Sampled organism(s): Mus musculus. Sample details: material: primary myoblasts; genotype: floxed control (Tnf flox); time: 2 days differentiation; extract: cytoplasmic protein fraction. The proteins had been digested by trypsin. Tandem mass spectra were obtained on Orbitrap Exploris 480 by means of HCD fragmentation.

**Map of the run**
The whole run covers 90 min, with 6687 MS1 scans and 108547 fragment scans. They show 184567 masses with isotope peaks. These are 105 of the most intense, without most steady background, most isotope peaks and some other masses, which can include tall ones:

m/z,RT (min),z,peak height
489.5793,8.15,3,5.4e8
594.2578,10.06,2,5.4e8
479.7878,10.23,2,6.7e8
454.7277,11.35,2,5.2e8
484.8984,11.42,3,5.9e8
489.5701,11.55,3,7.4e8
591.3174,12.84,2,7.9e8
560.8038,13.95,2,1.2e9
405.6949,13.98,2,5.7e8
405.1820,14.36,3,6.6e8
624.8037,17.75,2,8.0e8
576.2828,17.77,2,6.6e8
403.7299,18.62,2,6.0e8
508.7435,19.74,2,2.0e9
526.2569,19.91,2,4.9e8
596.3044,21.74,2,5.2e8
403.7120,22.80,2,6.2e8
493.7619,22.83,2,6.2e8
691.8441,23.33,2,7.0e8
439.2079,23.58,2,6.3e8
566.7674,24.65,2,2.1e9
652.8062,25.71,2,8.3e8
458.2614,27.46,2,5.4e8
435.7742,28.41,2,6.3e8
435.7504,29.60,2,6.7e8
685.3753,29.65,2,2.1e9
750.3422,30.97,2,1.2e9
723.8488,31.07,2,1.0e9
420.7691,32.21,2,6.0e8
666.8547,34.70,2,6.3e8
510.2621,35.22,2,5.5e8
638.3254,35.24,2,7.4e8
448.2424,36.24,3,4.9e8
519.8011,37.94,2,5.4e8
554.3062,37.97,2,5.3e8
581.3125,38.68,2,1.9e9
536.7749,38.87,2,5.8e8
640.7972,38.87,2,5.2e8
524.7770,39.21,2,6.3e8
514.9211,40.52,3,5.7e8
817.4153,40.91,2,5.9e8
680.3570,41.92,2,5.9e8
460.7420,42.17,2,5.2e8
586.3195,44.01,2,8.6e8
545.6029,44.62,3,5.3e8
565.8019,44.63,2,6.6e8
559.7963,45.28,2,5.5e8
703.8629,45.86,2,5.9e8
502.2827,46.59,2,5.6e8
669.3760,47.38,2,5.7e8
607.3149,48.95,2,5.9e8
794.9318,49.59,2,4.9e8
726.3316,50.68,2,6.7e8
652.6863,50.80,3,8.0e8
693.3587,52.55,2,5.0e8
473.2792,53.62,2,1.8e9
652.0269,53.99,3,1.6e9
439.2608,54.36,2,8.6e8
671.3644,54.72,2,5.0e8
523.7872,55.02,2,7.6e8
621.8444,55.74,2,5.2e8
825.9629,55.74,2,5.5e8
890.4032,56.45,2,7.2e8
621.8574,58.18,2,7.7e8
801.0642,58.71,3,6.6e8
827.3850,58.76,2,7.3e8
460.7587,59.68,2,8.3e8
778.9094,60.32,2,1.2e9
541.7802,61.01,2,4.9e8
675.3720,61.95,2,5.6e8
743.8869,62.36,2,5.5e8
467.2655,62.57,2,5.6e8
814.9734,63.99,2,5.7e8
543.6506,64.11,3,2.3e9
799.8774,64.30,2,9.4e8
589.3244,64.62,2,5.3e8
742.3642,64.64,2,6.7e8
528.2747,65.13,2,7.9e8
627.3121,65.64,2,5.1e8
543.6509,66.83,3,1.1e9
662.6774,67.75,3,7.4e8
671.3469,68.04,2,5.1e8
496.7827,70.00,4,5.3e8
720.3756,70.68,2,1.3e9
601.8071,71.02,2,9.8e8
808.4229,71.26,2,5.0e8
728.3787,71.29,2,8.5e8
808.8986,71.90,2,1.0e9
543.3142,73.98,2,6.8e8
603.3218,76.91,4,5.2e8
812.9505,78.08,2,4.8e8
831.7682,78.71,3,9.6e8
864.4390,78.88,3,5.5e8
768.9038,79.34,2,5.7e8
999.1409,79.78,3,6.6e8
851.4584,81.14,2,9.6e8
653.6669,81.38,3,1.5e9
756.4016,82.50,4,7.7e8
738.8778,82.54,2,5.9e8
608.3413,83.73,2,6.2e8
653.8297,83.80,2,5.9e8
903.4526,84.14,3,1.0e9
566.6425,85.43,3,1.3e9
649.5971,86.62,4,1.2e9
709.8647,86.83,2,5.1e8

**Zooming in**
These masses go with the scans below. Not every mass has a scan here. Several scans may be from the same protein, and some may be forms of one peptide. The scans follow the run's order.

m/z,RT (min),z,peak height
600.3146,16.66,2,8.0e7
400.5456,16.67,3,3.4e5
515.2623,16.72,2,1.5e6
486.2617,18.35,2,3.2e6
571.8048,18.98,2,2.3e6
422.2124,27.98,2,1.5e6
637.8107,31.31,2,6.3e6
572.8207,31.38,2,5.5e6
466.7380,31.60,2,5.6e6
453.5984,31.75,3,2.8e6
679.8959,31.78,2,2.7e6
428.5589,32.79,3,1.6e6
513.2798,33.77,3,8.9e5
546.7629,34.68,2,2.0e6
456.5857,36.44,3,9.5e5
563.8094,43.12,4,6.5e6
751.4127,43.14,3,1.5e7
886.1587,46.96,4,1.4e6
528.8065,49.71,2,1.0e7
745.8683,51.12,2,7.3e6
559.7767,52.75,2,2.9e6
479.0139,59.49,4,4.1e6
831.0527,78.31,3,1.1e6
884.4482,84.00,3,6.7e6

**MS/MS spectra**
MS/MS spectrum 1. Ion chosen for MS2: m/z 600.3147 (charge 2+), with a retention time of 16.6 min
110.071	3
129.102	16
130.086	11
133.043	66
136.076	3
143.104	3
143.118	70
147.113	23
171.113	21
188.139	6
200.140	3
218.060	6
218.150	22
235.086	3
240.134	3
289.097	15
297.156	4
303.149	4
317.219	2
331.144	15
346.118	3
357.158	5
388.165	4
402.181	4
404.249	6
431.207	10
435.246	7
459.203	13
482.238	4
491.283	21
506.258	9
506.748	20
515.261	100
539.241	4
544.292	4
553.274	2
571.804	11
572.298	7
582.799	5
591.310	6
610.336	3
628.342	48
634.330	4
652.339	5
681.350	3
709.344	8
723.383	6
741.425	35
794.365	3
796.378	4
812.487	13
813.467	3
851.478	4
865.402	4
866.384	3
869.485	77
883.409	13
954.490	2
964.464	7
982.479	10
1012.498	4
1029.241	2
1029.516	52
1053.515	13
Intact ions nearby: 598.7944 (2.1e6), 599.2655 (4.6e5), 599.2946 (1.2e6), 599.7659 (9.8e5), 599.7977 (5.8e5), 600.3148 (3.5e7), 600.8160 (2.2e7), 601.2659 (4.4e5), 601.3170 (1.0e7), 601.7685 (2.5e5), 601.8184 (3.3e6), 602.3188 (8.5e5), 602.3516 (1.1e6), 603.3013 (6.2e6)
Peak identities:
147.11	y1 +K
218.15	y2 +A
317.22	y3 +V
404.25	y4 +S
491.28	y5 +S
628.34	y6 +H
741.43	y7 +I
869.49	y9 +GA
435.25	y9^2
1029.52	y10 +C(+57.02)
515.26	y10^2
571.80	y11^2 +L
171.11	b2 +GL
331.14	b3 +C(+57.02)
388.17	b4 +G
459.20	b5 +A
709.34	b7 +IH
796.38	b8 +S
883.41	b9 +S
982.48	b10 +V
1053.52	b11 +A
129.10	y1-H2O
130.09	y1-NH3
200.14	y2-H2O
610.34	y6-H2O
851.48	y9-H2O
506.26	y10-H2O^2
506.75	y10-NH3^2
865.40	b9-H2O
964.46	b10-H2O
143.12	a2
303.15	a3
431.21	a5
681.35	a7
591.31	precursor-H2O^2
218.06	int. C(+57.02)G
289.10	int. C(+57.02)GA
402.18	int. LC(+57.02)GA
110.07	Imm-H
133.04	Imm-C(cam)
Proposed peptides:
1. GLC(+57.02)GAIHSSVAK: 99%

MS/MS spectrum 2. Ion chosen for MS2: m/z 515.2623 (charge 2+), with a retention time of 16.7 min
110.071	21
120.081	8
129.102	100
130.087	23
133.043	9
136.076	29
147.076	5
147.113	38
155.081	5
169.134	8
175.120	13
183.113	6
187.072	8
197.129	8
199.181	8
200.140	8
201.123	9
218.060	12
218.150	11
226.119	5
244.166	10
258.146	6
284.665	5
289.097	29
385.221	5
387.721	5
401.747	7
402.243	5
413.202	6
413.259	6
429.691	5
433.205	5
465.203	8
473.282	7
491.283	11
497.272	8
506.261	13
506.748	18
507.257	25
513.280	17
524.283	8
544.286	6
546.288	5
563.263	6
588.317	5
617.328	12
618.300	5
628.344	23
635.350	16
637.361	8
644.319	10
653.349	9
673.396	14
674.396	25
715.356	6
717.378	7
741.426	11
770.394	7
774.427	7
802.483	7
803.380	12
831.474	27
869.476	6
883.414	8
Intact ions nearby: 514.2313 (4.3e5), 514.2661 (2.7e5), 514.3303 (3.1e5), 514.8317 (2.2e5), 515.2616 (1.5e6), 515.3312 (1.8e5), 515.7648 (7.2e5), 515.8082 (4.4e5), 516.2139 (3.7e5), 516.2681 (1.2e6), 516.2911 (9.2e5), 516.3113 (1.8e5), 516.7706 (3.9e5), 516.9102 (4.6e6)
Against scan 1, the neutral mass is about 170.10 Da lighter. Shared peaks include that scan's y1, y2, y5, y6 and y7. Moved by the same mass: that scan's b4 to 218.06 (b2 here), b5 to 289.10 (b3 here), b11 to 883.41 (b9 here).
Peak identities:
147.11	y1 +K
218.15	y2 +A
491.28	y5 +SSV
628.34	y6 +H
741.43	y7 +I
218.06	b2 +C(+57.02)G
289.10	b3 +A
883.41	b9
129.10	y1-H2O
130.09	y1-NH3
200.14	y2-H2O
201.12	y2-NH3
433.21	b9-H2O^2
133.04	a1
506.26	precursor-H2O^2
506.75	precursor-NH3^2
258.15	int. SVA
110.07	Imm-H
Proposed peptides:
1. C(+57.02)GAIHSSVAK: 99%

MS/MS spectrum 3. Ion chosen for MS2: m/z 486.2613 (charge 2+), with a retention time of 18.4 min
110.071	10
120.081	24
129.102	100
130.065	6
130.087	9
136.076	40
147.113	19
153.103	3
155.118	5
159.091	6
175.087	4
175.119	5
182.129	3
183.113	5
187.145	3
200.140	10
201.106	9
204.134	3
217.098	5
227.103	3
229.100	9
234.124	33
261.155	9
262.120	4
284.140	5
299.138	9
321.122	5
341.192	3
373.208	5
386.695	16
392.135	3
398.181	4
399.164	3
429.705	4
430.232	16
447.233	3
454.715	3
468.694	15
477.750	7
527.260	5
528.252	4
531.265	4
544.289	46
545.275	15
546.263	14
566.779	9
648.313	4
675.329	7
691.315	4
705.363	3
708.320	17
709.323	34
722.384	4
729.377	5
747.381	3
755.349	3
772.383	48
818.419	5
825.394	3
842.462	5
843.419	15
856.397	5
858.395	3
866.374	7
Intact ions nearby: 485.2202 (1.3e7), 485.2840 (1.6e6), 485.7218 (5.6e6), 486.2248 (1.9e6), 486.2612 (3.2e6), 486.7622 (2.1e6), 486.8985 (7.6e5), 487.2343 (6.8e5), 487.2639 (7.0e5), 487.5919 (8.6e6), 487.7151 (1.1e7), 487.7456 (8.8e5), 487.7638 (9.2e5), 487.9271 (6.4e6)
Peak identities:
147.11	y1 +K
261.16	y2 +N
447.23	y3 +W
544.29	y4 +P
675.33	y5 +M
772.38	y6 +P
386.70	y6^2
843.42	y7 +A
200.14	b2 +KA
129.10	y1-H2O
130.09	y1-NH3
527.26	y4-NH3
755.35	y6-NH3
182.13	b2-H2O
183.11	b2-NH3
477.75	precursor-NH3^2
398.18	int. PWN
159.09	Imm-W
Proposed peptides:
1. KAPMPWNK: 99%

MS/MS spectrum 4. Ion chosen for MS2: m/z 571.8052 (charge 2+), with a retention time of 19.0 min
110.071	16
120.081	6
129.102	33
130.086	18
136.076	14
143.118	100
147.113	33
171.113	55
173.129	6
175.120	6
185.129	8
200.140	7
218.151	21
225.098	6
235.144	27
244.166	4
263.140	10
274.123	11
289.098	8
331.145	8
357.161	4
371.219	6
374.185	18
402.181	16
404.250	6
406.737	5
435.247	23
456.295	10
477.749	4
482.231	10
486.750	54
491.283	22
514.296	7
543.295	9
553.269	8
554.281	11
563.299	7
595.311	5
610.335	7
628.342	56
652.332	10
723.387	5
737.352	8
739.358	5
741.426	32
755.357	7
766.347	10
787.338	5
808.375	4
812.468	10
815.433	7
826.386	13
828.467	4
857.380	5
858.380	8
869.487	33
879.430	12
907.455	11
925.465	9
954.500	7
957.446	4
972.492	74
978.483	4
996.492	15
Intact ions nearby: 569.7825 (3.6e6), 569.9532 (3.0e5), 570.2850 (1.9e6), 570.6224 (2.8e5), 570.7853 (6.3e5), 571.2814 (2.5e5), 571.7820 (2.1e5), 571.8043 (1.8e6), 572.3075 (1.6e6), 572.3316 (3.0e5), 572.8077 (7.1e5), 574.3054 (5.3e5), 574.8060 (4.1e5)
Against scan 1, the neutral mass is about 57.02 Da lighter. The peaks in common include that scan's y1, y2, y4, y5, y6, y7, y9 and y9^2. Moved by the same mass: scan 1's b3 to 274.12, b4 to 331.15, b5 to 402.18, b7 to 652.33, b8 to 739.36.
Peak identities:
147.11	y1 +K
218.15	y2 +A
404.25	y4 +SV
491.28	y5 +S
628.34	y6 +H
741.43	y7 +I
371.22	y7^2
812.47	y8 +A
406.74	y8^2
869.49	y9 +G
435.25	y9^2
972.49	y10 +C
486.75	y10^2
543.30	y11^2 +L
171.11	b2 +GL
274.12	b3 +C
331.15	b4 +G
402.18	b5 +A
652.33	b7 +IH
739.36	b8 +S
826.39	b9 +S
925.47	b10 +V
996.49	b11 +A
129.10	y1-H2O
130.09	y1-NH3
200.14	y2-H2O
610.34	y6-H2O
477.75	y10-H2O^2
808.38	b9-H2O
907.46	b10-H2O
978.48	b11-H2O
143.12	a2
374.19	a5
563.30	precursor-NH3^2
185.13	int. AI
225.10	int. HS
110.07	Imm-H
Proposed peptides:
1. GLCGAIHSSVAK: 99%

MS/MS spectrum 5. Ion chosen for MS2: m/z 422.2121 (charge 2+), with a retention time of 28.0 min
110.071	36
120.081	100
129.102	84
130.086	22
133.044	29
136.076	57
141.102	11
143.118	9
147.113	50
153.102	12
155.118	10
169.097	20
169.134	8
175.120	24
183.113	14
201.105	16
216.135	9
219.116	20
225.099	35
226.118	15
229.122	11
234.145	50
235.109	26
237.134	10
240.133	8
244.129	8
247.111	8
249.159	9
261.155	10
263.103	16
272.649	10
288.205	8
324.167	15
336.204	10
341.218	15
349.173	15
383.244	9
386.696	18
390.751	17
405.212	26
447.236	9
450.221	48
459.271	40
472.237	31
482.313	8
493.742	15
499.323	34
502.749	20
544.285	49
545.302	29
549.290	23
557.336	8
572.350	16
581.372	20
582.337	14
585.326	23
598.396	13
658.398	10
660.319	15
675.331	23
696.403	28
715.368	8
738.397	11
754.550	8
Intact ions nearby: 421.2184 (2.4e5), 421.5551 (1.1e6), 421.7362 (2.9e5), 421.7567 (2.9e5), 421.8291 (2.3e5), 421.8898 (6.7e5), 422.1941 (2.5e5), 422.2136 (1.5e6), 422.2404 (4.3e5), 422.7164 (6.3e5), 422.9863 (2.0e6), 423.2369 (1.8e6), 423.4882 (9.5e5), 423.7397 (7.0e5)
Relative to scan 3, the neutral mass is about 128.10 Da lighter. Shared peaks include scan 3's y1, y2, y3, y4, y5 and y6^2.
Peak identities:
147.11	y1 +K
261.16	y2 +N
447.24	y3 +W
544.29	y4 +P
272.65	y4^2
675.33	y5 +M
386.70	y6^2 +P
169.10	b2 +AP
129.10	y1-H2O
130.09	y1-NH3
244.13	y2-NH3
141.10	a2
Proposed peptides:
1. APMPWNK: 99%

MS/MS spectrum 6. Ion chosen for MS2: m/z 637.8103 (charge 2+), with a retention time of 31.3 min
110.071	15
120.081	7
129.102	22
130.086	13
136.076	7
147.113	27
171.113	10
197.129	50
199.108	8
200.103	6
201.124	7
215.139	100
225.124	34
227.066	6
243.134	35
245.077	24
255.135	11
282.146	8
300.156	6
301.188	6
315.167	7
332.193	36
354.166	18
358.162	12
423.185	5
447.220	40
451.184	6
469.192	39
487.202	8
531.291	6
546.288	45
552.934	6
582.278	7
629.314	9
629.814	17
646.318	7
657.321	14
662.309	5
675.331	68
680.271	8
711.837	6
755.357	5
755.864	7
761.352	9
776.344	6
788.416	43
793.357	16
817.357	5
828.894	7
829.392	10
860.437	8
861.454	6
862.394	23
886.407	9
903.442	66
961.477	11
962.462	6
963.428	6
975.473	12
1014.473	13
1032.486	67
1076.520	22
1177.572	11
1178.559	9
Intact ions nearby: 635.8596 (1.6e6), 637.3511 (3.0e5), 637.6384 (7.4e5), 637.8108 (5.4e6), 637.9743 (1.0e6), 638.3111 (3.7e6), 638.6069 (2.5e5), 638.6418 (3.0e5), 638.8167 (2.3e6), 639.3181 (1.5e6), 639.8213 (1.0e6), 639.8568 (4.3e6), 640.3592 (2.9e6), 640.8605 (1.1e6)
Peak identities:
147.11	y1 +K
332.19	y3 +GQ
447.22	y4 +D
546.29	y5 +V
675.33	y6 +E
788.42	y7 +L
903.44	y8 +D
1032.49	y9 +E
243.13	b2 +EL
487.20	b4 +ED
129.10	y1-H2O
130.09	y1-NH3
315.17	y3-NH3
657.32	y6-H2O
1014.47	y9-H2O
225.12	b2-H2O
354.17	b3-H2O
469.19	b4-H2O
582.28	b5-H2O
215.14	a2
227.07	int. ED-H2O
245.08	int. ED
358.16	int. LED
Proposed peptides:
1. ELEDLEVDGQK: 99%

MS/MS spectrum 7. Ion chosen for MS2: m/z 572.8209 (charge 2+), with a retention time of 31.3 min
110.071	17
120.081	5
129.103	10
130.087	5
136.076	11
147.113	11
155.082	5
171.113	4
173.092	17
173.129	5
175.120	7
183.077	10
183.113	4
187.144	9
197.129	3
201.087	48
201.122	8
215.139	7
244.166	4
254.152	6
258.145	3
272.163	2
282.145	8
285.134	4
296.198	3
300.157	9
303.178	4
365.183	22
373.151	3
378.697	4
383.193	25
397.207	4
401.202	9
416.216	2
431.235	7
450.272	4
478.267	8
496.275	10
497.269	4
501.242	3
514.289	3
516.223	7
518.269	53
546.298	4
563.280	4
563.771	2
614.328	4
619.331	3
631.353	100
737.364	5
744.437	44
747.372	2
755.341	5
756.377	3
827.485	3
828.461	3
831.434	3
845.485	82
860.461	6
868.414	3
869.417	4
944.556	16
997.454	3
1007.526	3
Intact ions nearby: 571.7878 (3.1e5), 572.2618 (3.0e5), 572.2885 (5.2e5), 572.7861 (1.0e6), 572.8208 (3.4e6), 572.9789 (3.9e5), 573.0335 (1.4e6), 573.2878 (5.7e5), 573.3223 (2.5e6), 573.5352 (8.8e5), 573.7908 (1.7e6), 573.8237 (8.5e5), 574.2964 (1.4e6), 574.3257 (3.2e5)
Peak identities:
175.12	y1 +R
303.18	y2 +Q
431.24	y3 +Q
518.27	y4 +S
631.35	y5 +L
744.44	y6 +I
845.49	y7 +T
944.56	y8 +V
201.09	b2 +EA
300.16	b3 +V
401.20	b4 +T
514.29	b5 +I
501.24	y4-NH3
614.33	y5-NH3
828.46	y7-NH3
183.08	b2-H2O
282.15	b3-H2O
383.19	b4-H2O
496.28	b5-H2O
173.09	a2
272.16	a3
171.11	int. AV
173.13	int. VT-CO
183.11	int. VT-H2O
187.14	int. TI-CO
197.13	int. TI-H2O
201.12	int. VT
215.14	int. TI
Proposed peptides:
1. EAVTILSQQR: 99%

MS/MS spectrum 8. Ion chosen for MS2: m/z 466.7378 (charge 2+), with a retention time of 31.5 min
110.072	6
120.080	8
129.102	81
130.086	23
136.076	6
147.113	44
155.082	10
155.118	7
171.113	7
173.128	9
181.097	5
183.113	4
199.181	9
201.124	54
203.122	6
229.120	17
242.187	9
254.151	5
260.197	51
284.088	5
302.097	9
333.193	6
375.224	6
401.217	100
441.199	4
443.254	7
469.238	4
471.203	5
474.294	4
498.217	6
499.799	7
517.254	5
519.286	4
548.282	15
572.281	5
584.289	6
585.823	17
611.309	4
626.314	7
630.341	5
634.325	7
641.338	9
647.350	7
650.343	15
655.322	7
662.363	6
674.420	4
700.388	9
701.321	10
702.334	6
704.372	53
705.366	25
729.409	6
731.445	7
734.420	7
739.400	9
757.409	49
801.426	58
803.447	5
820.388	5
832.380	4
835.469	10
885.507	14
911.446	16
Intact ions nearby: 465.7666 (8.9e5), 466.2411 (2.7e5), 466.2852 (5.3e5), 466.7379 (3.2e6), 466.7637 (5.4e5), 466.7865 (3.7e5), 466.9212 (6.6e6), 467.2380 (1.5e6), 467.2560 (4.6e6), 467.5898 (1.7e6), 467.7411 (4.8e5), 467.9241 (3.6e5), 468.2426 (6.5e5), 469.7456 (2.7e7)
Peak identities:
147.11	y1 +K
333.19	y2 +W
548.28	y4 +SQ
647.35	y5 +V
704.37	y6 +G
801.43	y7 +P
401.22	y7^2
129.10	y1-H2O
130.09	y1-NH3
254.15	int. PGV
469.24	int. PGVSQ
655.32	int. PGVSQW
Proposed peptides:
1. MPGVSQWK: 99%

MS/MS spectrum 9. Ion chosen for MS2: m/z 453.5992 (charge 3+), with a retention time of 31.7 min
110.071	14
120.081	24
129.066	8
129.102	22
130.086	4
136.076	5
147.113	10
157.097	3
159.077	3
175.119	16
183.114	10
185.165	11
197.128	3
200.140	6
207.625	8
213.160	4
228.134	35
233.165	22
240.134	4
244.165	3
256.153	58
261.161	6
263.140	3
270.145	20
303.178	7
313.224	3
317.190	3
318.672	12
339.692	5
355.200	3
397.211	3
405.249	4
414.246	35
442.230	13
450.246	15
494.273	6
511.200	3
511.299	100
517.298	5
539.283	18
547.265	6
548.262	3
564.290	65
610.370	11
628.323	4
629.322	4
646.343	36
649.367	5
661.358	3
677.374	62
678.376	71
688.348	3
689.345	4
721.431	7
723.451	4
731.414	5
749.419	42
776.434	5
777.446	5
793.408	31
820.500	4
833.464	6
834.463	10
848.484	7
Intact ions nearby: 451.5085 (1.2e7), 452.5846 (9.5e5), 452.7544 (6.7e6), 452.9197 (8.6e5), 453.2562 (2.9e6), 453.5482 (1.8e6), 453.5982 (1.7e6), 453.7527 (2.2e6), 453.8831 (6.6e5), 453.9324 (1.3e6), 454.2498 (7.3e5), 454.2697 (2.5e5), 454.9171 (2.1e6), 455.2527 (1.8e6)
Peak identities:
175.12	y1 +R
317.19	y3 +AA
414.25	y4 +P
207.63	y4^2
511.30	y5 +P
256.15	y5^2
610.37	y6 +V
723.45	y7 +L
820.50	y8 +P
442.23	b4
539.28	b5 +P
270.15	b5^2
318.67	b6^2 +P
749.42	b7 +L
848.48	b8 +V
494.27	y5-NH3
731.41	b7-H2O
240.13	int. PAA
405.25	int. PPPL
Proposed peptides:
1. KDTPPPLVPPAAR: 99%

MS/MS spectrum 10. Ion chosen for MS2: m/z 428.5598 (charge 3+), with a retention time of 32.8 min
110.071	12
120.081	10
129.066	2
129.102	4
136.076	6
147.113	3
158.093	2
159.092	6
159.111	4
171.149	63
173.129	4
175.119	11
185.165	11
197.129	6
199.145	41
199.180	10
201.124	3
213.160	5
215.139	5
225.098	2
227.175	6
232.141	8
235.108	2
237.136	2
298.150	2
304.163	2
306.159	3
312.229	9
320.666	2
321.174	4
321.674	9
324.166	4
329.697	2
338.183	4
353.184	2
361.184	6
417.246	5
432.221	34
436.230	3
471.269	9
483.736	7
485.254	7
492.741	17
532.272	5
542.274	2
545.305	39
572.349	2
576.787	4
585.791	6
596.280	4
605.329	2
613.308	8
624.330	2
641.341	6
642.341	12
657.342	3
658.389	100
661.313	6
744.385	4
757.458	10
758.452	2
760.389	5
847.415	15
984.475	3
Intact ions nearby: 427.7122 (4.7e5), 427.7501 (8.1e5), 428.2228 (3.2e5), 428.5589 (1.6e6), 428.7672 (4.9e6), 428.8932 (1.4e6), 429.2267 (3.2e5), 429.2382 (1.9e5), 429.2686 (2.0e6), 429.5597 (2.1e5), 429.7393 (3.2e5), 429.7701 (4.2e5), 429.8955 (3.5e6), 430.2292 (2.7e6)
Peak identities:
175.12	y1 +R
304.16	y2 +E
417.25	y3 +L
532.27	y4 +D
661.31	y5 +E
760.39	y6 +V
847.42	y7 +S
984.48	y8 +H
492.74	y8^2
542.27	y9^2 +V
585.79	y10^2 +S
201.12	b2 +LS
158.09	y1-NH3
483.74	y8-H2O^2
576.79	y10-H2O^2
173.13	a2
110.07	Imm-H
Proposed peptides:
1. LSVHSVEDLER: 99%
Likely also present: VVLLAEGR (2+), giving b2 199.15, y2 232.14, b3 312.23, y3 361.18, y4 432.22, y5 545.31, y6 658.39, y7 757.46

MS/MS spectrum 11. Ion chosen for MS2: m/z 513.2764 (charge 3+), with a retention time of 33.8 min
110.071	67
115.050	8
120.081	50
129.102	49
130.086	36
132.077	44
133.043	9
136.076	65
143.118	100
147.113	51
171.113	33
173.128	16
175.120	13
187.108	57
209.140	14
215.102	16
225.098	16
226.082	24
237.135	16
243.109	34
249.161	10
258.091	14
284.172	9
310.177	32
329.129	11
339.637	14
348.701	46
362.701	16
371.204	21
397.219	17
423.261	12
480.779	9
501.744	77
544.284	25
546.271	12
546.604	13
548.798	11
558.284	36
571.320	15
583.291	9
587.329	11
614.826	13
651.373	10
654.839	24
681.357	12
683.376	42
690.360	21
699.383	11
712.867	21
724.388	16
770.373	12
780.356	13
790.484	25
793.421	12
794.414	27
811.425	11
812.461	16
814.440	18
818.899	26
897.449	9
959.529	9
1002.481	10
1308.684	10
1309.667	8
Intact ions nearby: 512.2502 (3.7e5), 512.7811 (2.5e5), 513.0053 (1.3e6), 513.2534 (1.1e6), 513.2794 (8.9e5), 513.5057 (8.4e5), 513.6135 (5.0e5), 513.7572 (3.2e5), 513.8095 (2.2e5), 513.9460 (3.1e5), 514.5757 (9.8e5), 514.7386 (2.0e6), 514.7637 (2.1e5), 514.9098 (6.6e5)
Peak identities:
147.11	y1 +K
310.18	y2 +Y
423.26	y3 +L
651.37	y5 +DI
814.44	y6 +Y
712.87	y11^2
587.33	b5
724.39	b6 +H
362.70	b6^2
1002.48	b8 +YD
501.74	b8^2
558.28	b9^2 +I
614.83	b10^2 +L
129.10	y1-H2O
130.09	y1-NH3
544.28	y9-H2O^2
249.16	a2
110.07	Imm-H
136.08	Imm-Y
Proposed peptides:
1. LYRPGHYDILYK: 99%

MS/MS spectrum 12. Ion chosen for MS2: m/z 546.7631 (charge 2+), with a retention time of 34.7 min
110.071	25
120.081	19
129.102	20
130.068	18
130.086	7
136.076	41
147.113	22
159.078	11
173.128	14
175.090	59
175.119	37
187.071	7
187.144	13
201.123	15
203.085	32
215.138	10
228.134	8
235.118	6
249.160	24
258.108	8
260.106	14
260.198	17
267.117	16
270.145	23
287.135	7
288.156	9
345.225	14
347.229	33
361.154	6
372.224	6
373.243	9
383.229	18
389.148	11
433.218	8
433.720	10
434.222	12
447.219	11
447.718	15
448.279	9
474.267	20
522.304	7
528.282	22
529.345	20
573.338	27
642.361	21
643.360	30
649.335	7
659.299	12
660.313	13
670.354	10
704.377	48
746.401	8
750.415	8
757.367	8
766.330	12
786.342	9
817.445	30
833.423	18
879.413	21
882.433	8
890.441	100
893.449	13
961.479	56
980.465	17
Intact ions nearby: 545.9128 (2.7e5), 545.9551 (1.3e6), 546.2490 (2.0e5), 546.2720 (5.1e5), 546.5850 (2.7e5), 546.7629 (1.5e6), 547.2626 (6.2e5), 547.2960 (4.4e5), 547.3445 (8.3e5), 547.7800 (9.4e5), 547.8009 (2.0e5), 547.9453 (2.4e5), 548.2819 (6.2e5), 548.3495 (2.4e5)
Peak identities:
175.12	y1 +R
345.23	y3 +GL
474.27	y4 +E
573.34	y5 +V
704.38	y6 +M
833.42	y7 +E
890.44	y8 +G
961.48	y9 +A
203.09	b2 +MA
260.11	b3 +G
389.15	b4 +E
175.09	a2
361.15	a4
258.11	int. AGE
Proposed peptides:
1. MAGEMVEGLR: 99%

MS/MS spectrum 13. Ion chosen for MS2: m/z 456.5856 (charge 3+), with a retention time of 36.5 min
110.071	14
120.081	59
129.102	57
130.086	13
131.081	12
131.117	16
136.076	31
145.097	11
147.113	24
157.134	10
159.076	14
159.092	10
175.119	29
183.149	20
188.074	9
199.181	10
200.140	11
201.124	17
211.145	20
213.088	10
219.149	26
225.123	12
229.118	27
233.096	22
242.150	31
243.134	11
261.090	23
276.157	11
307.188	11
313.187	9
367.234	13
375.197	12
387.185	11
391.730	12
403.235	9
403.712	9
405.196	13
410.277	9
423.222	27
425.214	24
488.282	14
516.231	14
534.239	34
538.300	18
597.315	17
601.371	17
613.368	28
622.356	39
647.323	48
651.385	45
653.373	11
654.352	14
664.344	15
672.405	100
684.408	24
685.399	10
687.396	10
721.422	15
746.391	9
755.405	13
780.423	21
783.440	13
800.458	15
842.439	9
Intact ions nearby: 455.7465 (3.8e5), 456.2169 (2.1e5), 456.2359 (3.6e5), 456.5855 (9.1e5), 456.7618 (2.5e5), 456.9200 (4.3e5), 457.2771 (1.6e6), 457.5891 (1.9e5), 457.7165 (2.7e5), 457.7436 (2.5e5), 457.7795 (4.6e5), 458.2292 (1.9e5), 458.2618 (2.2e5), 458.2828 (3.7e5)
Peak identities:
147.11	y1 +K
276.16	y2 +E
405.20	y3 +E
534.24	y4 +E
647.32	y5 +L
746.39	y6 +V
200.14	b2 +AK
410.28	b4 +PL
622.36	b6 +PD
721.42	b7 +V
129.10	y1-H2O
130.09	y1-NH3
387.19	y3-H2O
516.23	y4-H2O
Proposed peptides:
1. AKPLPDVLEEEK: 99%
Likely also present: LQALLEAR (2+), giving y1 175.12, b2 242.15, b3 313.19, y3 375.20, y4 488.28, y6 672.41, y7 800.46

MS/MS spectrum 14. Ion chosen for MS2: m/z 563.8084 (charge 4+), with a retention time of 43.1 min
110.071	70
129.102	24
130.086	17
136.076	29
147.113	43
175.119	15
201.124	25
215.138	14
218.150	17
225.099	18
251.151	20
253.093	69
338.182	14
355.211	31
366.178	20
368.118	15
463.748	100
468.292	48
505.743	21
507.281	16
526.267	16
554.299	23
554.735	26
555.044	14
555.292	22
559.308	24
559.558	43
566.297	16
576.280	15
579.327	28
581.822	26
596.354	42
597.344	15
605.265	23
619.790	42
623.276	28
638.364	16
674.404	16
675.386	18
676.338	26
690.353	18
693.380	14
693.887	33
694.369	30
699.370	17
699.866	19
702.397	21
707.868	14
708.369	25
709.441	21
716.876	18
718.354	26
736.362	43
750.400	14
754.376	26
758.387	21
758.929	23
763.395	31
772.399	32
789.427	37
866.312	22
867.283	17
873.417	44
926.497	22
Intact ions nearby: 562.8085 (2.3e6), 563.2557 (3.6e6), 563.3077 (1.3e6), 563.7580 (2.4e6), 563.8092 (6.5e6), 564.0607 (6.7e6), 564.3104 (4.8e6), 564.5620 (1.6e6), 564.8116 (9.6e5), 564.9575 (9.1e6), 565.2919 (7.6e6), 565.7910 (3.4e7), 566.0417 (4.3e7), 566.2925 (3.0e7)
Peak identities:
147.11	y1 +K
218.15	y2 +A
355.21	y3 +H
468.29	y4 +L
596.35	y5 +Q
709.44	y6 +L
581.82	y10^2
638.36	y11^2 +L
702.40	y12^2 +Q
758.93	y13^2 +L
675.39	y17^3
366.18	b3 +EVH
623.28	b5 +EQ
736.36	b6 +L
708.37	b12^2
772.40	b13^2 +Q
129.10	y1-H2O
130.09	y1-NH3
579.33	y5-NH3
693.38	y12-H2O^2
693.89	y12-NH3^2
605.27	b5-H2O
718.35	b6-H2O
699.37	b12-H2O^2
699.87	b12-NH3^2
763.40	b13-H2O^2
201.12	a2
338.18	a3
559.31	precursor-H2O^4
559.56	precursor-NH3^4
225.10	int. HS
251.15	int. LH
110.07	Imm-H
Proposed peptides:
1. EVHEQLLQLHSTQLQLHAK: 99%

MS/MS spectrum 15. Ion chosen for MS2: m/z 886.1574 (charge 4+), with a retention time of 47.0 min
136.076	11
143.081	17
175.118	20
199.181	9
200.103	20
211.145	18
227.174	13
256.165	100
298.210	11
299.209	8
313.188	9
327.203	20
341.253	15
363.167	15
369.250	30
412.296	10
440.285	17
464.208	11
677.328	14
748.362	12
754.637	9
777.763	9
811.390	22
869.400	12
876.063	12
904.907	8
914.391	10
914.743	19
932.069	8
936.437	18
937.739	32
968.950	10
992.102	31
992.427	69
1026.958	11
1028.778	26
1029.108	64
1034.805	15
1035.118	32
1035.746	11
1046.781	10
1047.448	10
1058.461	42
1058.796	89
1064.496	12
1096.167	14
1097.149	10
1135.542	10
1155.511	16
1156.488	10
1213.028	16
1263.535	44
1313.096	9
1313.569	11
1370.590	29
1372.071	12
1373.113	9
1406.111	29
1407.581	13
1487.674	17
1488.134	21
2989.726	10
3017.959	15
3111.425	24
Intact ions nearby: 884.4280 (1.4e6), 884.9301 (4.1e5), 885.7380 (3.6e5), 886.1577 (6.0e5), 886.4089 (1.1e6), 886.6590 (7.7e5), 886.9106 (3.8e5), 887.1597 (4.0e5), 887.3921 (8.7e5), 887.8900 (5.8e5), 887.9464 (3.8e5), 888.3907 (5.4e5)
Peak identities:
175.12	y1 +R
464.21	y4 +SSD
677.33	y6 +NV
748.36	y7 +A
936.44	y9 +ST
1064.50	y11 +GA
1135.54	y12 +A
811.39	y16^2
968.95	y19^2 +EAD
1155.51	y22^2 +EED
1213.03	y23^2 +D
1263.54	y24^2 +T
1313.10	y25^2 +V
1370.59	y26^2 +D
1406.11	y27^2 +A
937.74	y27^3
992.10	y28^3 +Y
1058.46	y30^3 +AQ
1096.17	y31^3 +L
143.08	b2 +AA
256.17	b3 +L
369.25	b4 +L
440.29	b5 +A
869.40	b25^3
341.25	a4
412.30	a5
199.18	int. LL-CO
200.10	int. AQ
227.17	int. LL
313.19	int. LAQ
363.17	int. AQY
136.08	Imm-Y
1058.80	y30^3+i
Proposed peptides:
1. AALLAQYADVTDEEDEADKKDDAGASTANVSSDR: 99%

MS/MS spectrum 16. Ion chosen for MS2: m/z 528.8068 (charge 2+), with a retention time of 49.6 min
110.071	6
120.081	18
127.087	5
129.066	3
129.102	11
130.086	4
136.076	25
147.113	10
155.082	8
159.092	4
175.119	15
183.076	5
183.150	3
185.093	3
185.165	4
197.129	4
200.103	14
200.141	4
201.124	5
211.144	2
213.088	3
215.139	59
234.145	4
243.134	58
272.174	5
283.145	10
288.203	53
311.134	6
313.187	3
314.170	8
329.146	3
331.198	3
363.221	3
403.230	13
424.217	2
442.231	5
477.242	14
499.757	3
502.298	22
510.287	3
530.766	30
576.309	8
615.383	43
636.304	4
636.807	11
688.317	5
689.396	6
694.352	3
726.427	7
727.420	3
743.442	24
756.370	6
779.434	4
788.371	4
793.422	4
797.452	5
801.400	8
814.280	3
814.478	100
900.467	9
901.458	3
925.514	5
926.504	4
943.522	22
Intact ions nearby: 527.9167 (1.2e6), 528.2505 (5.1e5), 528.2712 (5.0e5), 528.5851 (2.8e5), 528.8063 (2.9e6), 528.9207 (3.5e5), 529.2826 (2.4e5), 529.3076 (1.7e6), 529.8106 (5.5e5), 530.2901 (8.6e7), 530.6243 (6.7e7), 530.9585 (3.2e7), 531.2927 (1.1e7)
Peak identities:
175.12	y1 +R
288.20	y2 +L
403.23	y3 +D
502.30	y4 +V
615.38	y5 +L
743.44	y6 +Q
814.48	y7 +A
943.52	y8 +E
243.13	b2 +LE
314.17	b3 +A
442.23	b4 +Q
363.22	y6-H2O^2
797.45	y7-NH3
925.51	y8-H2O
424.22	b4-H2O
215.14	a2
200.10	int. AQ
311.13	int. EAQ-H2O
313.19	int. AQL
329.15	int. EAQ
Proposed peptides:
1. LEAQLVDLR: 99%

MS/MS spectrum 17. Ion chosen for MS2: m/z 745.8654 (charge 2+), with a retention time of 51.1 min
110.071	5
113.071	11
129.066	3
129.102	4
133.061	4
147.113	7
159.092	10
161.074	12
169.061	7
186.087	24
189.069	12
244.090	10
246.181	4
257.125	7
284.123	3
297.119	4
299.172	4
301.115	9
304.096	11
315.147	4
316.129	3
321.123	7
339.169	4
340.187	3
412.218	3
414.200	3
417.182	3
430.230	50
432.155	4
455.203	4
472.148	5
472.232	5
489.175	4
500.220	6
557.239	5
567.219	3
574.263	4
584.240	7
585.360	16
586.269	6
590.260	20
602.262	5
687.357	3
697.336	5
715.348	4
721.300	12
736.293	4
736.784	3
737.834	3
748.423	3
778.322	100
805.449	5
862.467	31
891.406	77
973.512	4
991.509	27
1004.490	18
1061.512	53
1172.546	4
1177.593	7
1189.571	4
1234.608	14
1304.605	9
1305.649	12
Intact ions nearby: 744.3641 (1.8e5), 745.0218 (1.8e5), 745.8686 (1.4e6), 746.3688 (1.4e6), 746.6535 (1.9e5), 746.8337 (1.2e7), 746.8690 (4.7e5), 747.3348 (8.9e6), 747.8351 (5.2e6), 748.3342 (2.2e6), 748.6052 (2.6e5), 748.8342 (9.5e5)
Peak identities:
147.11	y1 +K
246.18	y2 +V
585.36	y5 +PEI
748.42	y6 +Y
805.45	y7 +G
862.47	y8 +G
991.51	y9 +E
1177.59	y10 +W
1234.61	y11 +G
1305.65	y12 +A
186.09	b2 +GQ
257.13	b3 +A
500.22	b5 +GW
129.10	y1-H2O
169.06	b2-NH3
297.12	b4-NH3
472.23	a5
315.15	int. AGW
340.19	int. PEI
159.09	Imm-W
Proposed peptides:
1. GQAGWEGGYPEIVK: 99%
Likely also present: GMDQGLLGMC(+57.02)PGEK (2+), giving b2 189.07, b3 304.10, y4 430.23, b4 432.16, b5 489.18, y5 590.26, b6 602.26, b7 715.35, y6 721.30, y7 778.32, y8 891.41, y9 1004.49, y10 1061.51, y11 1189.57, y12 1304.61

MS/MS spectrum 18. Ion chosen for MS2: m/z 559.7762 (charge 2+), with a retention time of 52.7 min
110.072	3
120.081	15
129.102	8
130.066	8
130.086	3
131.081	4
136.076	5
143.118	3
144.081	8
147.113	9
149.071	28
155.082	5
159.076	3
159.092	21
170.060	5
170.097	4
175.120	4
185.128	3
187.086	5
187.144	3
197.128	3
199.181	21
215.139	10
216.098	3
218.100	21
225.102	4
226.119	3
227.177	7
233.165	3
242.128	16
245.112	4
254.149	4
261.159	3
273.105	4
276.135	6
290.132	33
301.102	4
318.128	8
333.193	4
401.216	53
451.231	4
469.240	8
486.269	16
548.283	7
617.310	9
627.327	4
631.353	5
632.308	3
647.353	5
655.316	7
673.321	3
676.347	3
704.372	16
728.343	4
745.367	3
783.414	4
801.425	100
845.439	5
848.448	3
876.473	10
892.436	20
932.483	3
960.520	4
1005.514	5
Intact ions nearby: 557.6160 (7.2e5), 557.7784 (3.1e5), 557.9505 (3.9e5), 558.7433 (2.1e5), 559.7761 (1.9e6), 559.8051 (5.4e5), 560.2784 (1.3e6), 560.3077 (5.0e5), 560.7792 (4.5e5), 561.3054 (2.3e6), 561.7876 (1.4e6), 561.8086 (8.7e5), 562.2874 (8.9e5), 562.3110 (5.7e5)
Against scan 8, the neutral mass is about 186.08 Da heavier. Shared peaks include that scan's y1, y2, y4, y5, y6, y7 and y7^2.
Peak identities:
147.11	y1 +K
333.19	y2 +W
548.28	y4 +SQ
647.35	y5 +V
704.37	y6 +G
801.43	y7 +P
401.22	y7^2
318.13	b2 +WM
129.10	y1-H2O
130.09	y1-NH3
783.41	y7-H2O
290.13	a2
155.08	int. PG
216.10	int. SQ
254.15	int. PGV
469.24	int. PGVSQ
655.32	int. PGVSQW
159.09	Imm-W
Proposed peptides:
1. WMPGVSQWK: 99%
Likely also present: LIFQMPQNK (2+), giving b2 227.18, y2 261.16, y4 486.27, y5 617.31, y6 745.37, y7 892.44, y8 1005.51

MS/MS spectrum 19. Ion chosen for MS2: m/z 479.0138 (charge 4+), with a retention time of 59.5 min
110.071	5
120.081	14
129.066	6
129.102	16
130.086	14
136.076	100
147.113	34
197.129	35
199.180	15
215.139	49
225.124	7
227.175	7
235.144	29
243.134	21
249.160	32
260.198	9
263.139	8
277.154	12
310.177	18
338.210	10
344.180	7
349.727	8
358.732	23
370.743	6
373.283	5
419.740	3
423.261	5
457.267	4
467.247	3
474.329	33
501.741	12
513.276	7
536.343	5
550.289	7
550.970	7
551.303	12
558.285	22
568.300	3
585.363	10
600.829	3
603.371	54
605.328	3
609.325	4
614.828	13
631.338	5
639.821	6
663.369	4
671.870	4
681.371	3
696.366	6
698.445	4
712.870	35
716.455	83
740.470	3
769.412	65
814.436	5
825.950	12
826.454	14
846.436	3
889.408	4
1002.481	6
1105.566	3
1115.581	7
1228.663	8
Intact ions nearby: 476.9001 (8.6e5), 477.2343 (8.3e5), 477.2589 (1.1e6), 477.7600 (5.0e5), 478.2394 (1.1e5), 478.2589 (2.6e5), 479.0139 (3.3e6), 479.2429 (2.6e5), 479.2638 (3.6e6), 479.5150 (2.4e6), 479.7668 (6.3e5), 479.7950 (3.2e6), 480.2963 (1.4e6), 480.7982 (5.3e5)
Against scan 11, the neutral mass is about 375.22 Da heavier. Shared peaks include scan 11's y1, y2, y3, y6 and y11^2.
Peak identities:
147.11	y1 +K
310.18	y2 +Y
423.26	y3 +L
536.34	y4 +I
814.44	y6 +YD
1105.57	y9 +PGH
631.34	y10^2 +R
712.87	y11^2 +Y
769.41	y12^2 +L
513.28	y12^3
825.95	y13^2 +L
550.97	y13^3
605.33	y14^3 +Y
263.14	b2 +VY
129.10	y1-H2O
130.09	y1-NH3
467.25	y7-H2O^2
235.14	a2
110.07	Imm-H
136.08	Imm-Y
551.30	y13^3+i
826.45	y13^2+i
Proposed peptides:
1. VYLLYRPGHYDILYK: 99%

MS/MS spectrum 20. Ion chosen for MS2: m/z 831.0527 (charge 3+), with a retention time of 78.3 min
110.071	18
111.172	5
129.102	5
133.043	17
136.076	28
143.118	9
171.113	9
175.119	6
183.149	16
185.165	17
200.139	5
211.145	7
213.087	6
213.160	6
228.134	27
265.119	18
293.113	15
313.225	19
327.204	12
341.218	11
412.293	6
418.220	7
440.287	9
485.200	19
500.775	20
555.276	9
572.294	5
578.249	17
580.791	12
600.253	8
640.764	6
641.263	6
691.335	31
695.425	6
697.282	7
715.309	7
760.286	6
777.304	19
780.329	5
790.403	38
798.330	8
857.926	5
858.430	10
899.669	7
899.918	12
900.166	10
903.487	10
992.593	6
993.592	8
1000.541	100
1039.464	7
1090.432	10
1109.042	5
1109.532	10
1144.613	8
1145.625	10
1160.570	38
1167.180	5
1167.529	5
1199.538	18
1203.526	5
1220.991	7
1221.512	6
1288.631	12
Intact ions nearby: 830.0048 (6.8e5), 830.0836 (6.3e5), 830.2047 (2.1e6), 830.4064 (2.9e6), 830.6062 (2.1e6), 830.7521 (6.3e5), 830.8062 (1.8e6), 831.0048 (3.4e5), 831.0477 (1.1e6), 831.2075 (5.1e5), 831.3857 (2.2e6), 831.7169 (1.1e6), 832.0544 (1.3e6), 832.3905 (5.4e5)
Peak identities:
175.12	y1 +R
418.22	y3 +GW
578.25	y4 +C(+57.02)
691.34	y5 +L
790.40	y6 +V
903.49	y7 +I
1000.54	y8 +P
500.78	y8^2
1160.57	y9 +C(+57.02)
580.79	y9^2
1288.63	y10 +Q
857.93	y14^2
293.11	b2 +YE
777.30	b7
1090.43	b10 +PDT
1203.53	b11 +L
760.29	b7-NH3
265.12	a2
183.15	int. PI-CO
185.17	int. IV-CO
211.15	int. PI
213.09	int. PD
213.16	int. IV
485.20	int. PDSAN
555.28	int. PDTLQ
715.31	int. PDTLQC(+57.02)
133.04	Imm-C(cam)
136.08	Imm-Y
858.43	y14^2+i
Proposed peptides:
1. YEPDSANPDTLQC(+57.02)PIVLC(+57.02)GWR: 99%

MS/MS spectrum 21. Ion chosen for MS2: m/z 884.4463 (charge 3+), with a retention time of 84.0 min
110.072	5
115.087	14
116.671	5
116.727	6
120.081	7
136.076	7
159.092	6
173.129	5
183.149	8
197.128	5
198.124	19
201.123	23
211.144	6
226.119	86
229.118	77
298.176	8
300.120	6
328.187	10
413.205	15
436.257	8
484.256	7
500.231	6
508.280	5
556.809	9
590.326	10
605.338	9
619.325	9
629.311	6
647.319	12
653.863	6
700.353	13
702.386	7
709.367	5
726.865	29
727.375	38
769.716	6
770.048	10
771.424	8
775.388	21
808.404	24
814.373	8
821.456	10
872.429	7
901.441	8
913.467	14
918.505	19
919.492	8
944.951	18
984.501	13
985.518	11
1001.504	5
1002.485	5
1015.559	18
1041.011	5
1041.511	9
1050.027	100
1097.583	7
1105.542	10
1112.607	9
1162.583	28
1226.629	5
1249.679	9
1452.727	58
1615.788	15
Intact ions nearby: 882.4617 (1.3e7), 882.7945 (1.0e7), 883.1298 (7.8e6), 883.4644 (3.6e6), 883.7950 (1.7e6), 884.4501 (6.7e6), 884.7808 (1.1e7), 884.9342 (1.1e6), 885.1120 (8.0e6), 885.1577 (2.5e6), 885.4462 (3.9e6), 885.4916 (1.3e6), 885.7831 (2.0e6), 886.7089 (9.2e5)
Peak identities:
590.33	y5
727.38	y6 +H
913.47	y7 +W
984.50	y8 +A
1097.58	y9 +L
1226.63	y10 +E
1452.73	y12 +PE
726.87	y12^2
1615.79	y13 +Y
808.40	y13^2
901.44	y14^2 +W
944.95	y15^2 +S
1001.50	y16^2 +L
1050.03	y17^2 +P
1162.58	y19^2 +PQ
775.39	y19^3
229.12	b2 +VE
328.19	b3 +V
709.37	y6-H2O
1041.01	y17-H2O^2
1041.51	y17-NH3^2
1105.54	y18-NH3^2
201.12	a2
183.15	int. PL-CO
197.13	int. VP
198.12	int. PQ-CO
211.14	int. PL
226.12	int. PQ
298.18	int. PLS
436.26	int. PQPL
484.26	int. PLSW
647.32	int. PLSWY
110.07	Imm-H
136.08	Imm-Y
159.09	Imm-W
Proposed peptides:
1. VEVPQPLSWYPEELAWHTNLSR: 99%
Likely also present: SLISDLEQLHLPPPPPPPPPQAPSK (3+), giving y8 821.46, y9 918.51, y10 1015.56, y11 1112.61, b11 1249.68

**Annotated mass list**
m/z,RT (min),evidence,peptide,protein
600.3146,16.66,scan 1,GLC(+57.02)GAIHSSVAK,Atp5f1c
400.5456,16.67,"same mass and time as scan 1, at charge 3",GLC(+57.02)GAIHSSVAK,Atp5f1c
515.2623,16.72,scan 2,C(+57.02)GAIHSSVAK,Atp5f1c
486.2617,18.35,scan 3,KAPMPWNK,Nsun2
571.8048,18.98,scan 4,GLCGAIHSSVAK,Atp5f1c
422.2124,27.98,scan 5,APMPWNK,Nsun2
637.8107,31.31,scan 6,ELEDLEVDGQK,Nsun2
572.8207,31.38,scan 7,EAVTILSQQR,Gopc
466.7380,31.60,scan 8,MPGVSQWK,Nsun2
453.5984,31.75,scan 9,KDTPPPLVPPAAR,Wdr77
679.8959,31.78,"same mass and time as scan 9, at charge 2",KDTPPPLVPPAAR,Wdr77
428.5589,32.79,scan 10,LSVHSVEDLER,Gopc
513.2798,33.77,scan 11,LYRPGHYDILYK,Otub1
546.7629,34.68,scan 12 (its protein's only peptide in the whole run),MAGEMVEGLR,Cx3cl1 (rests on one peptide)
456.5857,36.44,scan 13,AKPLPDVLEEEK,Tmem192
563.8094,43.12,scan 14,EVHEQLLQLHSTQLQLHAK,Gopc
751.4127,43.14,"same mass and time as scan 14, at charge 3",EVHEQLLQLHSTQLQLHAK,Gopc
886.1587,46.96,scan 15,AALLAQYADVTDEEDEADKKDDAGASTANVSSDR,Ccdc43
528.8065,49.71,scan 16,LEAQLVDLR,Gopc
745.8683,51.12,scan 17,GQAGWEGGYPEIVK,Nsun2
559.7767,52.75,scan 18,WMPGVSQWK,Nsun2
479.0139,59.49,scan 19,VYLLYRPGHYDILYK,Otub1
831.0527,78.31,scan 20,YEPDSANPDTLQC(+57.02)PIVLC(+57.02)GWR,Nsun2
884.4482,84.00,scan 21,VEVPQPLSWYPEELAWHTNLSR,Nsun2

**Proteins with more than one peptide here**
- Scans 1, 2 and 4: 2 peptides of ATP synthase F(1) complex subunit gamma, mitochondrial (Atp5f1c, Q91VR2). These scans cover residues 101-112 of its 298 residues.
- Scans 3, 5, 6, 8, 17, 18, 20 and 21: 8 peptides of RNA cytosine C(5)-methyltransferase NSUN2 (Nsun2, Q1HFZ0). These scans cover residues 30-43, 101-133, 357-365, 430-437 and 660-680 of its 757 residues.
- Scans 7, 10, 14 and 16: 4 peptides of Golgi-associated PDZ and coiled-coil motif-containing protein (Gopc, Q8BH60). These scans cover residues 95-103, 119-137, 151-161 and 352-361 of its 463 residues.
- Scans 11 and 19: 2 peptides of Ubiquitin thioesterase OTUB1 (Otub1, Q7TQI3). These scans cover residues 257-271 of its 271 residues.